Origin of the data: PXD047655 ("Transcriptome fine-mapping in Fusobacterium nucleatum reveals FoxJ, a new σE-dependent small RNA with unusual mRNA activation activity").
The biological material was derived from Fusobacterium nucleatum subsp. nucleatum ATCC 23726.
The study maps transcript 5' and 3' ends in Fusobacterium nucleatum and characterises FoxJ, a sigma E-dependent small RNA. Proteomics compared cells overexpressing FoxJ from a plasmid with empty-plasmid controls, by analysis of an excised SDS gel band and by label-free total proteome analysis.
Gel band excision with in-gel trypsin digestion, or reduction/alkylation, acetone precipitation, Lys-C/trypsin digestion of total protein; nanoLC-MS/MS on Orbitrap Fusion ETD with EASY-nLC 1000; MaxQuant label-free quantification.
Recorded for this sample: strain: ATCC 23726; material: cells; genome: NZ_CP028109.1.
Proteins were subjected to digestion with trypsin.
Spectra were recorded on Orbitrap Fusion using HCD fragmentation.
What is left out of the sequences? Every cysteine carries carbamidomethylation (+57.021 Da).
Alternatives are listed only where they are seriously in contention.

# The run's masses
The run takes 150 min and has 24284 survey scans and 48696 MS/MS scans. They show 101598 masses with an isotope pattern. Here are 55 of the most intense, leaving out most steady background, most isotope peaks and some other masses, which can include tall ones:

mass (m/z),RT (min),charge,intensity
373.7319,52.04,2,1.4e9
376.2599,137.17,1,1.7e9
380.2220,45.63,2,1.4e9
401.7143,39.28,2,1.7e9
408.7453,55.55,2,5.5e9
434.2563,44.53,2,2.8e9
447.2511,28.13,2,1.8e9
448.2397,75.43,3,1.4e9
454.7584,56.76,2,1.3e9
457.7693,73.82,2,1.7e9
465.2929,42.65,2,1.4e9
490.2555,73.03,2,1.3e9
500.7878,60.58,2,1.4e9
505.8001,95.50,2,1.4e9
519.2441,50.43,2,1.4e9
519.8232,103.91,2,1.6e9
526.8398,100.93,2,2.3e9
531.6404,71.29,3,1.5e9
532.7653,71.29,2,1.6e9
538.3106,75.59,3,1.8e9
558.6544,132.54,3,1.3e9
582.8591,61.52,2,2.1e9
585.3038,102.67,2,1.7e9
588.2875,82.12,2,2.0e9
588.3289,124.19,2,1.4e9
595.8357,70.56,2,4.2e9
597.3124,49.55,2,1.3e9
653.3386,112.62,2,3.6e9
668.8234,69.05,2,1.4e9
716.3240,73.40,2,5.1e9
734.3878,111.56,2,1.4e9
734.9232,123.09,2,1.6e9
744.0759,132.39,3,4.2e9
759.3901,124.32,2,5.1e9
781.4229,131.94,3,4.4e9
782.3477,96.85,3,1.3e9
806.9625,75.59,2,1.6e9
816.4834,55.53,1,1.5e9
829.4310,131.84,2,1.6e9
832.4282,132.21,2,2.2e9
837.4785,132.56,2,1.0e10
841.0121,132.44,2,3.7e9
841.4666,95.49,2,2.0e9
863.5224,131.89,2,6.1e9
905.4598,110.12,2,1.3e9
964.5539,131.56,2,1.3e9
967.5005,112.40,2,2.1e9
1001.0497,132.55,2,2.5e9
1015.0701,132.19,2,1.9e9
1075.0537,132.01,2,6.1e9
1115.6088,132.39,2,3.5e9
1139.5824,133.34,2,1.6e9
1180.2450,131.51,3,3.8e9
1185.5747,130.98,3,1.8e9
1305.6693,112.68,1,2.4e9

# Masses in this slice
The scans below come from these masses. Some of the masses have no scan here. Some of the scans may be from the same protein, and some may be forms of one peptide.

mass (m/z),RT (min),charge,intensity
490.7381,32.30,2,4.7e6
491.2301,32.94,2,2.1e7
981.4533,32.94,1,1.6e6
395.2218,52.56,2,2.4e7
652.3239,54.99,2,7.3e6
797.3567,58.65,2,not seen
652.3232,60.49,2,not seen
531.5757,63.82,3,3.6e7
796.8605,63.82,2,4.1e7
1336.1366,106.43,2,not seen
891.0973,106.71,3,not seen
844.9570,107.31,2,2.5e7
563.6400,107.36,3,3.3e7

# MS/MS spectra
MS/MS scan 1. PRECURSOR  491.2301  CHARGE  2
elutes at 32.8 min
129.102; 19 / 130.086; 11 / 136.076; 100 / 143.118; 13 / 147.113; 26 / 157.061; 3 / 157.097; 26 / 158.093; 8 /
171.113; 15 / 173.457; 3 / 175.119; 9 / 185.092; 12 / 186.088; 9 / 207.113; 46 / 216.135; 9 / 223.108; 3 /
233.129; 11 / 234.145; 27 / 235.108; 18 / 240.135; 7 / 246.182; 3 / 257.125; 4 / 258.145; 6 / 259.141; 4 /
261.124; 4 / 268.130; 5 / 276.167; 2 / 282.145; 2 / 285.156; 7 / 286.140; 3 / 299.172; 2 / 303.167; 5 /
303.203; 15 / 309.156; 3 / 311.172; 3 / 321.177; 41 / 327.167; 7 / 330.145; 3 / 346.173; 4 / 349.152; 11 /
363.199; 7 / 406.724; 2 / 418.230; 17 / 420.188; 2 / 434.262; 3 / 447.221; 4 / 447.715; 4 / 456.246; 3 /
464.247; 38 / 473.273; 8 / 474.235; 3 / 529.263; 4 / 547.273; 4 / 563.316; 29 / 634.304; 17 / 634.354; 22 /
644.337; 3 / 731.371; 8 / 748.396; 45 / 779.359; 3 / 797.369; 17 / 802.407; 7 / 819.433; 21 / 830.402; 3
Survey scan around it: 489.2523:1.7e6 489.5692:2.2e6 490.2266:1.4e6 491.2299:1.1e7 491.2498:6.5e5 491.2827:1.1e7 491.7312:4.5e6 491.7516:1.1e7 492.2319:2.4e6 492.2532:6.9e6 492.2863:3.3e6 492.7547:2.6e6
Ions assigned: y1-H2O at 129.102, y1-NH3 at 130.086, imm Y at 136.076, y1 at 147.113, a2 at 157.097, b2 at 185.092, y2 at 246.182, y3 at 303.203, b3-H2O at 330.145, y4 at 418.230, y8++ at 447.715, y5-H2O at 529.263, y5 at 547.273, y6 at 634.304, y7-H2O at 779.359, y7 at 797.369
Shortlist:
* SPYSEN(+0.98)GVK, very strong
Source protein: Chaperone protein HtpG (htpG, Q8RGH4)

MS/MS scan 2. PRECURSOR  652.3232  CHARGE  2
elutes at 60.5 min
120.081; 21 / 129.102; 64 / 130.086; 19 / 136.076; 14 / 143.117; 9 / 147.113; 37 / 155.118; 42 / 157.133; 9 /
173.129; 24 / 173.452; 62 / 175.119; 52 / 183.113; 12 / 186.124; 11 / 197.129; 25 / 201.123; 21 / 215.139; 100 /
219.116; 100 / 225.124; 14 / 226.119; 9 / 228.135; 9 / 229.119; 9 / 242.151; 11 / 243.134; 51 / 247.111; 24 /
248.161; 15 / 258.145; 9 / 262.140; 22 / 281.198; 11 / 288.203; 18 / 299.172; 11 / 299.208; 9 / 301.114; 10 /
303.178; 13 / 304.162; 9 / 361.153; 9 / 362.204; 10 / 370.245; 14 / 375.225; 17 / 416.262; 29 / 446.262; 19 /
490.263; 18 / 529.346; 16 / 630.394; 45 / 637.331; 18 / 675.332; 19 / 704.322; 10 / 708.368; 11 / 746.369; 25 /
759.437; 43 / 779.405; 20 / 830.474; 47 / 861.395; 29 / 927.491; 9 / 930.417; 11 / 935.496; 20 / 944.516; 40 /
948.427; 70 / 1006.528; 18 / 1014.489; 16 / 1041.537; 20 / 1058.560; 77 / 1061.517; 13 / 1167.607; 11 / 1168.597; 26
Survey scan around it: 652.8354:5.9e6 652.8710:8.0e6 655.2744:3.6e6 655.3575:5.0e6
Ions assigned: y1-H2O at 129.102, y1-NH3 at 130.086, y1 at 147.113, a2 at 215.139, b2-H2O at 225.124, b2 at 243.134, y2 at 262.140, int N(+0.98)AN at 301.114, y3 at 375.225, y4 at 446.262, y6 at 675.332, y7 at 746.369, y8 at 861.395, y9-H2O at 930.417, y9 at 948.427, y10 at 1061.517
Shortlist:
* ELISN(+0.98)ANDAIDK, very strong
Source protein: Chaperone protein HtpG (htpG, Q8RGH4)

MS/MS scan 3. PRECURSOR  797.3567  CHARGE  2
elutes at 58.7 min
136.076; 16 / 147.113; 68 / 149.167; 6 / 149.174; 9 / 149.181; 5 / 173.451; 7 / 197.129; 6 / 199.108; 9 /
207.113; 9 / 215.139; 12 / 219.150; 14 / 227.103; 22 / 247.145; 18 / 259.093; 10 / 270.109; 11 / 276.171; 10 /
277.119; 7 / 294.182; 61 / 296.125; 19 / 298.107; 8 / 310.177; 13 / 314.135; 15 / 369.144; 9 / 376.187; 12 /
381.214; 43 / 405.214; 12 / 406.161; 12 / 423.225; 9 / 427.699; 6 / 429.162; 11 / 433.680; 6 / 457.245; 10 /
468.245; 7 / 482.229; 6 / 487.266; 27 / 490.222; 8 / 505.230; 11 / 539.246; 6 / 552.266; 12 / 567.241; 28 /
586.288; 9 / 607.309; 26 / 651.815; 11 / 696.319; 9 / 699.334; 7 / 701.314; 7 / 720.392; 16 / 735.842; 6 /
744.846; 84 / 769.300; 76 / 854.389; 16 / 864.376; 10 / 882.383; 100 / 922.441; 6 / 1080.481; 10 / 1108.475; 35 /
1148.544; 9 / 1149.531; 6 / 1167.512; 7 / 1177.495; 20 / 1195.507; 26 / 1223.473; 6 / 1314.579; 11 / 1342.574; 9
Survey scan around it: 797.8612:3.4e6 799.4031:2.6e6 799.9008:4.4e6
Ions assigned: imm Y at 136.076, y1 at 147.113, a2 at 215.139, y2 at 310.177, y3 at 457.245, b4-H2O at 468.245, y4 at 586.288, y5 at 701.314, y6 at 864.376, y9 at 1223.473
Shortlist:
* ELKDEDYN(+0.98)EFYK, strong
Source protein: a variant or close relative of Chaperone protein HtpG (htpG, Q8RGH4)

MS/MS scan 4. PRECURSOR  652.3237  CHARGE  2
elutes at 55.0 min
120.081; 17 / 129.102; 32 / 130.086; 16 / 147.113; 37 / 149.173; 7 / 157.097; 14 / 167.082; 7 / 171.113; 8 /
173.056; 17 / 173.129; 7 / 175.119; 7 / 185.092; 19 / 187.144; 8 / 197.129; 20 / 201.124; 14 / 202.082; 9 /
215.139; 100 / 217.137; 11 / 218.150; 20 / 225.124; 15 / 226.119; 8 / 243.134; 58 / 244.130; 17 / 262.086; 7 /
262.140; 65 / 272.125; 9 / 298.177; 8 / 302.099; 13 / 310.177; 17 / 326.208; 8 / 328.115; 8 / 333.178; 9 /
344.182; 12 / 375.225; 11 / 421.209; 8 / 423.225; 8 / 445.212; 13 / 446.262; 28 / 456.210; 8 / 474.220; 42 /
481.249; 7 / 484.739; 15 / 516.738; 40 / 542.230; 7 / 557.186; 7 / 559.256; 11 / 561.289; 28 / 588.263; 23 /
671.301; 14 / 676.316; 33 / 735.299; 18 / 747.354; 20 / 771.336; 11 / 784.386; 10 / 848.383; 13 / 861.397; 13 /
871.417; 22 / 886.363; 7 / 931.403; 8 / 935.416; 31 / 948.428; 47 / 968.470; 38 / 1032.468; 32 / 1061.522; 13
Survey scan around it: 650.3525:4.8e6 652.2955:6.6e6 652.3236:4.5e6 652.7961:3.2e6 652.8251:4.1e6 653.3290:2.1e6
Same precursor as scan 2, but 6 min earlier. A modification may sit on another residue here, which would move the fragments between the two sites. Shared peaks include that scan's b2, y1, y2, y3, y4, y8, y9 and y10.
Ions assigned: y1-H2O at 129.102, y1-NH3 at 130.086, y1 at 147.113, int IS-CO at 173.129, int IS at 201.124, int SN at 202.082, a2 at 215.139, b2-H2O at 225.124, b2 at 243.134, y2-H2O at 244.130, y2 at 262.140, int AN(+0.98)D at 302.099, y3 at 375.225, y4 at 446.262, y5 at 561.289, y6 at 676.316, y7 at 747.354, y8 at 861.397, y9-NH3 at 931.403, y9 at 948.428, y10 at 1061.522
Shortlist:
* ELISNAN(+0.98)DAIDK, very strong
Source protein: Chaperone protein HtpG (htpG, Q8RGH4)

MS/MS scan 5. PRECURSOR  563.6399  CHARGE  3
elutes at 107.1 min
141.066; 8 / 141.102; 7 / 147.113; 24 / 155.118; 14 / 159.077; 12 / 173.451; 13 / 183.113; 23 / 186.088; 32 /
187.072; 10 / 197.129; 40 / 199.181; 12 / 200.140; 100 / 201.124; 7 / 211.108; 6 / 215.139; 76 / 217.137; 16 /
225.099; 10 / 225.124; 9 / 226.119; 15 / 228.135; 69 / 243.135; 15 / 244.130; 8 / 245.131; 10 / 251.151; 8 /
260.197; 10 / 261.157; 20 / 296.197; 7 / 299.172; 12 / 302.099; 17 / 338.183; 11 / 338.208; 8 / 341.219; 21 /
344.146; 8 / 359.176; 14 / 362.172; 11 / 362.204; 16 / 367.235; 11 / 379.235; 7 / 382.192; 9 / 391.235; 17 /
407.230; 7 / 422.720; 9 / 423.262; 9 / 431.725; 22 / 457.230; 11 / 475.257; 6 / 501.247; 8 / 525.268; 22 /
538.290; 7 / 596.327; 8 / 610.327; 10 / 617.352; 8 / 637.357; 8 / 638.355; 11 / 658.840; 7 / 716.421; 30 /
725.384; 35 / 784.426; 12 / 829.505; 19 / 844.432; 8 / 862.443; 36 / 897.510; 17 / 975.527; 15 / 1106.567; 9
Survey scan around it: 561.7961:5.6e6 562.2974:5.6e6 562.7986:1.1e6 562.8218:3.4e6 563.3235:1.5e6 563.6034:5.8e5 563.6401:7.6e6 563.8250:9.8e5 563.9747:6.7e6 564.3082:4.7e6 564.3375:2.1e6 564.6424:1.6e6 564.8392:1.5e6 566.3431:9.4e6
Ions assigned: y1 at 147.113, a2 at 215.139, b2-H2O at 225.124, b2 at 243.135, y2-NH3 at 244.130, y2 at 261.157, int IHS at 338.183, b3-H2O at 338.208, int NLM at 359.176, y3 at 362.204, int MIH at 382.192, y7-H2O++ at 422.720, y7++ at 431.725, int HSIY at 501.247, y4 at 525.268, y10++ at 610.327, y5 at 638.355, y11-NH3++ at 658.840, y6 at 725.384, y7-H2O at 844.432, y7 at 862.443, y8 at 975.527, y9 at 1106.567
Shortlist:
* ELLNLMIHSIYTNK, very strong
Source protein: Chaperone protein HtpG (htpG, Q8RGH4)
Probably mixed in: NILFVDYLK (2+, m/z 562.82): b2 at 228.135, y2 at 260.197, b3 at 341.219, y3 at 423.262, y4 at 538.290, y5 at 637.357, y6 at 784.426, y7 at 897.510

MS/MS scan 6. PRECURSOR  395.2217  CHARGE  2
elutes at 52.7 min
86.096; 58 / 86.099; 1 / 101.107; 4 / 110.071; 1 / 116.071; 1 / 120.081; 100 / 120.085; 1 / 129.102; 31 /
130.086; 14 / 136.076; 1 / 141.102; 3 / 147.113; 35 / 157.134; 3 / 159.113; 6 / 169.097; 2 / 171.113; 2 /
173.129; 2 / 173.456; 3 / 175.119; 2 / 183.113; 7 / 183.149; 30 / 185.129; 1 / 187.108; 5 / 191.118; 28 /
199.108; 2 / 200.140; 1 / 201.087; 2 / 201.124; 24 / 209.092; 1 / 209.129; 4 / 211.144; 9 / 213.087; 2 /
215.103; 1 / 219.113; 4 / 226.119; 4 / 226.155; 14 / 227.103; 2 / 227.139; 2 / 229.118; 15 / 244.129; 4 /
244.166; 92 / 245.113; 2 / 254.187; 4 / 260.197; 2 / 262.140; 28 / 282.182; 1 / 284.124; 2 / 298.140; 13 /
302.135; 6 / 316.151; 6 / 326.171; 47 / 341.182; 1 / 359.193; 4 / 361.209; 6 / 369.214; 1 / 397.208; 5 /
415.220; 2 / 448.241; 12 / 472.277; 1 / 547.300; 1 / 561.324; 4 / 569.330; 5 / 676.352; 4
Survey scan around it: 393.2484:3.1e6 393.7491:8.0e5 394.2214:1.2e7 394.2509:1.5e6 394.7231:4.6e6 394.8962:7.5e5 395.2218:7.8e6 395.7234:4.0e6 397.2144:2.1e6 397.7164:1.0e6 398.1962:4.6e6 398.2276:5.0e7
Ions assigned: imm L/I at 86.096, imm K at 101.107, y1-H2O at 129.102, y1-NH3 at 130.086, y1 at 147.113, a2 at 201.124, b2 at 229.118, y2-H2O at 244.129, y2-NH3 at 245.113, y2 at 262.140, int SVD-H2O at 284.124, int DIS-H2O at 298.140, int SVD at 302.135, int DIS at 316.151, y3 at 361.209, int DISV at 415.220, y4 at 448.241, y5 at 561.324, y6 at 676.352
Shortlist:
* IDISVDK, very strong
Source protein: Chaperone protein HtpG (htpG, Q8RGH4)

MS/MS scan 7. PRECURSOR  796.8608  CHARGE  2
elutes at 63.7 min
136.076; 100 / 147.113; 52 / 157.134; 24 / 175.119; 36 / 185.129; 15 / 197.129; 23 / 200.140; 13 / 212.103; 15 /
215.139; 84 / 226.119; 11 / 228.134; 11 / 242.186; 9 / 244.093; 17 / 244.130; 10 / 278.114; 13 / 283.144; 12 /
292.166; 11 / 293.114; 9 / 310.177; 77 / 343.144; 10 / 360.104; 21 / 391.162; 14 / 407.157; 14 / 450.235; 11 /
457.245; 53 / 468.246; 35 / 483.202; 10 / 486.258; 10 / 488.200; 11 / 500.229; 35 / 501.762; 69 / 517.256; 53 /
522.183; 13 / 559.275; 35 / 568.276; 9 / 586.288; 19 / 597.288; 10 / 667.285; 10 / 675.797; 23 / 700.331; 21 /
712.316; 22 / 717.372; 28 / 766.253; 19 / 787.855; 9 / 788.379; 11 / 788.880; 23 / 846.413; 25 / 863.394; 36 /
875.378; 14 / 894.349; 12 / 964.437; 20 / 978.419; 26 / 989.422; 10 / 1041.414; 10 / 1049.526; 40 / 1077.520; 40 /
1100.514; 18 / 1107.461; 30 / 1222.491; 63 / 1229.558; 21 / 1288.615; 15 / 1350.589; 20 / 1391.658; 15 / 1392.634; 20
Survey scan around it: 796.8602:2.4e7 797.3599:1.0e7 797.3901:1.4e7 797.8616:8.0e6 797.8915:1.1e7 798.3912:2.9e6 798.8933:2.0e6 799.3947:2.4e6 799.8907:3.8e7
Relative to scan 3, this peptide measures about 0.99 Da lighter. Recurring here: that scan's y1, y2, y3 and y4. Moved by the same mass: scan 3's y5 to 700.331, y6 to 863.394, y9 to 1222.491.
Ions assigned: imm Y at 136.076, y1 at 147.113, a2 at 215.139, int LK at 242.186, int NE at 244.093, int KD at 244.130, int YN at 278.114, y2-H2O at 292.166, y2 at 310.177, int DED at 360.104, int NEF at 391.162, int YNE at 407.157, y3 at 457.245, b4-H2O at 468.246, b4 at 486.258, int KDED at 488.200, int EDYN at 522.183, y4-H2O at 568.276, y4 at 586.288, b5-H2O at 597.288, y10-NH3++ at 667.285, y10++ at 675.797, y5 at 700.331, b6-H2O at 712.316, precursor-H2O++ at 787.855, y6 at 863.394, b7-H2O at 875.378, y7 at 978.419, b8-H2O at 989.422, y8 at 1107.461, y9 at 1222.491, y10 at 1350.589
Shortlist:
* ELKDEDYNEFYK, very strong
Source protein: a variant or close relative of Chaperone protein HtpG (htpG, Q8RGH4)
Probably mixed in: ALYEDRESIPNMR (2+, m/z 797.39): y1 at 175.119, b2 at 185.129, y4 at 517.256, y6 at 717.372, y7 at 846.413, b8 at 964.437, b9 at 1077.520, b11 at 1288.615

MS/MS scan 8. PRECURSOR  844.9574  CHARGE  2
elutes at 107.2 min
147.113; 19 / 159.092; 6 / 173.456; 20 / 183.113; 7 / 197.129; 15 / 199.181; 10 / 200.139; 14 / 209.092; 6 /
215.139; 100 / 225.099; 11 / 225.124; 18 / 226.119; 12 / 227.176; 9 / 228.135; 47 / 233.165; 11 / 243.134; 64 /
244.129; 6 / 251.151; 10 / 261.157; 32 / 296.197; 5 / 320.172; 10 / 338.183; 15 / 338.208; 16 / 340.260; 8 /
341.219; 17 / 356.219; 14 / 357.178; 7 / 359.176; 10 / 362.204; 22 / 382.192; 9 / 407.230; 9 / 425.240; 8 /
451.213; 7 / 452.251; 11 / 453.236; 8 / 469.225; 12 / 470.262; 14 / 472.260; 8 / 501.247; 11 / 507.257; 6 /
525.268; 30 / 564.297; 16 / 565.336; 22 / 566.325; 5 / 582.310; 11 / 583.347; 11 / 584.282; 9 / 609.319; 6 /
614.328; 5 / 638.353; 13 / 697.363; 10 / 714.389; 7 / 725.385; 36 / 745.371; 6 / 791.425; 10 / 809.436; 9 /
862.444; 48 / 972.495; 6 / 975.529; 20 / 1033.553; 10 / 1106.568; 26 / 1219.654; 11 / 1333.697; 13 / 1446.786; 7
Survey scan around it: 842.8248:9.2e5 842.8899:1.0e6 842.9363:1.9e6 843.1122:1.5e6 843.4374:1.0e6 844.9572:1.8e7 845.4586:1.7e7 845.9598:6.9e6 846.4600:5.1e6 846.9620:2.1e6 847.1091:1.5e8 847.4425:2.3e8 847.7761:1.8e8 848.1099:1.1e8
Same neutral mass as scan 5, in a different charge state and at about the same time. The peaks in common include that scan's y2, y3, y4, y5, y6, y7, y8 and y9.
Ions assigned: y1 at 147.113, int LL-CO at 199.181, int LN-CO at 200.139, a2 at 215.139, int HS at 225.099, b2-H2O at 225.124, int LL at 227.176, int LN at 228.135, b2 at 243.134, y2-NH3 at 244.129, int IH at 251.151, y2 at 261.157, int IHS-H2O at 320.172, int IHS at 338.183, b3-H2O at 338.208, int LLN at 341.219, b3 at 356.219, int NLM at 359.176, y3 at 362.204, int MIH at 382.192, b4-H2O at 452.251, b4-NH3 at 453.236, int MIHS at 469.225, b4 at 470.262, int LNLM at 472.260, int HSIY at 501.247, y4-H2O at 507.257, y4 at 525.268, b5-H2O at 565.336, b5-NH3 at 566.325, b5 at 583.347, y5 at 638.353, b6-NH3 at 697.363, b6 at 714.389, y6 at 725.385, y7 at 862.444, y8 at 975.529, b9-H2O at 1033.553, y9 at 1106.568, y10 at 1219.654, y11 at 1333.697, y12 at 1446.786
Shortlist:
* ELLNLMIHSIYTNK, very strong
Source protein: Chaperone protein HtpG (htpG, Q8RGH4)

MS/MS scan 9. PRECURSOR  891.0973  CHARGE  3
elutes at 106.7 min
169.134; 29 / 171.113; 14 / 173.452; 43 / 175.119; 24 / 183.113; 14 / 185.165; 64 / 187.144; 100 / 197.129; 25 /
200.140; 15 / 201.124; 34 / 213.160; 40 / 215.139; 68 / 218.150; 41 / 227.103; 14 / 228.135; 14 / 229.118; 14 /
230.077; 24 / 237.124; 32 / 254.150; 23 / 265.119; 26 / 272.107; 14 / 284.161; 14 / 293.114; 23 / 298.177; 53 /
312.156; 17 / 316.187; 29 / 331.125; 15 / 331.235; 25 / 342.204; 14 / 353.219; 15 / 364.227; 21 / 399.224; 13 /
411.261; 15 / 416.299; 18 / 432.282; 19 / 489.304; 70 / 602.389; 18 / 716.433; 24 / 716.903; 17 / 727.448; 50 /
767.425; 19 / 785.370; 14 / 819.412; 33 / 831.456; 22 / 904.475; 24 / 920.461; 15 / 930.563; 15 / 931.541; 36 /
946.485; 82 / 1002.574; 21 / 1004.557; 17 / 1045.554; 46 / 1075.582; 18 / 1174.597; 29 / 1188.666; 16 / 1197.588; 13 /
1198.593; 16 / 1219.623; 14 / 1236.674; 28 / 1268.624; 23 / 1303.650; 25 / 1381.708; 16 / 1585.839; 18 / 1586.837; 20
Ions assigned: int GI at 171.113, a2 at 187.144, b2-H2O at 197.129, y2-H2O at 200.140, y2-NH3 at 201.124, b2 at 215.139, y2 at 218.150, int NI at 228.135, int EV at 229.118, int DN at 230.077, int TY-CO at 237.124, int TY at 265.119, int YE at 293.114, b3-H2O at 298.177, b3 at 316.187, y3 at 331.235, b4-H2O at 411.261, y4 at 432.282, y5 at 489.304, y6 at 602.389, y7 at 716.433, b8-H2O at 785.370, y8 at 831.456, y9 at 946.485, y10 at 1045.554, y11 at 1174.597, y12 at 1303.650
Shortlist:
* TLTISDN(+0.98)GIGMTYEEVDDNIGTIAK, moderate
* TLTISDNGIGMTYEEVDDNIGTIAK as its M+1 isotope, very weak
Source protein: Chaperone protein HtpG (htpG, Q8RGH4)

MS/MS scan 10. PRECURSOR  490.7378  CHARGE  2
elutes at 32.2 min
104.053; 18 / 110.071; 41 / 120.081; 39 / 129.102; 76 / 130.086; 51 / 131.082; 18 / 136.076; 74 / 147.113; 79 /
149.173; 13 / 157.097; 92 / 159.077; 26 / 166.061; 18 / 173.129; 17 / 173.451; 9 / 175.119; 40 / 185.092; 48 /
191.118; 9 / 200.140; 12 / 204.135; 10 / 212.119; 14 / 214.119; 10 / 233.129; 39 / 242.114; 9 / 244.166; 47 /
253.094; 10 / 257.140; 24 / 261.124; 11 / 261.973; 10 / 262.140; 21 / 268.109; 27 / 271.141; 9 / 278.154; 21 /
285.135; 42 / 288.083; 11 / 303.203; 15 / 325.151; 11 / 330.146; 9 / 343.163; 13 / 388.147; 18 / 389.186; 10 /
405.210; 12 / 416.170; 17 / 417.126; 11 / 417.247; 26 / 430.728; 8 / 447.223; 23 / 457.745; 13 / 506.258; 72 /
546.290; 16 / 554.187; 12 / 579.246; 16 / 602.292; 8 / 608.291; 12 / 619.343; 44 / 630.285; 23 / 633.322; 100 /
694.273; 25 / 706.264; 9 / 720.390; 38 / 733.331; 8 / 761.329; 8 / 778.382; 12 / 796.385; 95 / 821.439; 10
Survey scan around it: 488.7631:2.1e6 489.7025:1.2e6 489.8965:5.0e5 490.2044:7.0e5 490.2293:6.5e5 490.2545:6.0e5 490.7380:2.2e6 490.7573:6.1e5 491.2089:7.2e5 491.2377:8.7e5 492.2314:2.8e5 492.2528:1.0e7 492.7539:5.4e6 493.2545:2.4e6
Compared with scan 1, the neutral mass is about 0.98 Da lighter. The peaks in common include scan 1's b2, y1 and y3. Shifted by that mass, divided by the ion's charge: scan 1's y4 to 417.247, y5 to 546.290, y6 to 633.322, y7 to 796.385, y8++ to 447.223.
Ions assigned: y1-H2O at 129.102, y1-NH3 at 130.086, imm Y at 136.076, y1 at 147.113, a2 at 157.097, b2 at 185.092, int NGV at 271.141, y3 at 303.203, b3-H2O at 330.146, int SENG at 388.147, y4 at 417.247, y8++ at 447.223, y5 at 546.290, y6 at 633.322, y7-H2O at 778.382, y7 at 796.385
Shortlist:
* SPYSENGVK, very strong
Source protein: Chaperone protein HtpG (htpG, Q8RGH4)
Probably mixed in: TGTTITTER (2+, m/z 490.26): b2 at 159.077, y1 at 175.119, y3 at 405.210, y4 at 506.258, y5 at 619.343, y6 at 720.390, y7 at 821.439

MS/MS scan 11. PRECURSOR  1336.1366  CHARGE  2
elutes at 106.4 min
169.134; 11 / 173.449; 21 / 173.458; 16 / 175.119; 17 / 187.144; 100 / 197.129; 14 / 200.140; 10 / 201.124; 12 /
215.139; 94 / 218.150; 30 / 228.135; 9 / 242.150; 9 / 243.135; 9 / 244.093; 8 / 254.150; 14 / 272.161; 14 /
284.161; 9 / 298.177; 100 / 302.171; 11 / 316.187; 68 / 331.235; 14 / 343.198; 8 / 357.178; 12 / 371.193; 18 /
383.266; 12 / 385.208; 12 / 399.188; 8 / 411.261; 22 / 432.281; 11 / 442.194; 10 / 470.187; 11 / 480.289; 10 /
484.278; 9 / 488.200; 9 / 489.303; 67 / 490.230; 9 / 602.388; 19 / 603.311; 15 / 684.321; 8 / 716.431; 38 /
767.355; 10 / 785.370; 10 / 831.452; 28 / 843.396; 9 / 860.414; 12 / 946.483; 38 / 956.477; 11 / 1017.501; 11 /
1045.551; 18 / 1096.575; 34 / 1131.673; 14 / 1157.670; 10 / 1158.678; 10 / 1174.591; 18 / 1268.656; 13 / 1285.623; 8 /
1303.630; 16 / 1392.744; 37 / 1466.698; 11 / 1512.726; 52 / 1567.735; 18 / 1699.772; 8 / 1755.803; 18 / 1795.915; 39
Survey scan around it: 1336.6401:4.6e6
Ions assigned: a2 at 187.144, b2-H2O at 197.129, y2-H2O at 200.140, y2-NH3 at 201.124, b2 at 215.139, y2 at 218.150, int NI at 228.135, int IGT-H2O at 254.150, int IGT at 272.161, int TIS-H2O at 284.161, b3-H2O at 298.177, int TIS at 302.171, b3 at 316.187, y3 at 331.235, int GTIA at 343.198, b4-H2O at 411.261, y4 at 432.281, y5 at 489.303, y6 at 602.388, y7 at 716.431, b8-H2O at 785.370, y8 at 831.452, y9 at 946.483, y10 at 1045.551, y11 at 1174.591, y24++ at 1285.623, y12 at 1303.630, y13 at 1466.698, y14 at 1567.735, y16 at 1755.803
Shortlist:
* TLTISDN(+0.98)GIGMTYEEVDDNIGTIAK, strong
* TLTISDNGIGMTYEEVDDNIGTIAK as its M+1 isotope, very weak
Source protein: Chaperone protein HtpG (htpG, Q8RGH4)

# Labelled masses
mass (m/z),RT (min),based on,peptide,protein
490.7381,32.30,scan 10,SPYSENGVK,htpG
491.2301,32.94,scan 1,SPYSEN(+0.98)GVK,htpG
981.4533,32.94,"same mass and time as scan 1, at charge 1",SPYSEN(+0.98)GVK,htpG
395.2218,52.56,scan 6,IDISVDK,htpG
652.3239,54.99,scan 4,ELISNAN(+0.98)DAIDK,htpG
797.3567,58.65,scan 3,ELKDEDYN(+0.98)EFYK,a variant or close relative of htpG
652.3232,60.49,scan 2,ELISN(+0.98)ANDAIDK,htpG
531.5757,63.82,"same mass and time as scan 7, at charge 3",ELKDEDYNEFYK,a variant or close relative of htpG
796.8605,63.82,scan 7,ELKDEDYNEFYK,a variant or close relative of htpG
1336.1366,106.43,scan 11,TLTISDN(+0.98)GIGMTYEEVDDNIGTIAK,htpG
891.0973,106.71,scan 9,TLTISDN(+0.98)GIGMTYEEVDDNIGTIAK (uncertain),htpG
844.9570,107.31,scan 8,ELLNLMIHSIYTNK,htpG
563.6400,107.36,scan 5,ELLNLMIHSIYTNK,htpG

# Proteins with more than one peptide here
- Scans 1, 2, 3, 4, 5, 6, 7, 8, 9, 10 and 11: 6 peptides of Chaperone protein HtpG (htpG, Q8RGH4) or of its close relatives.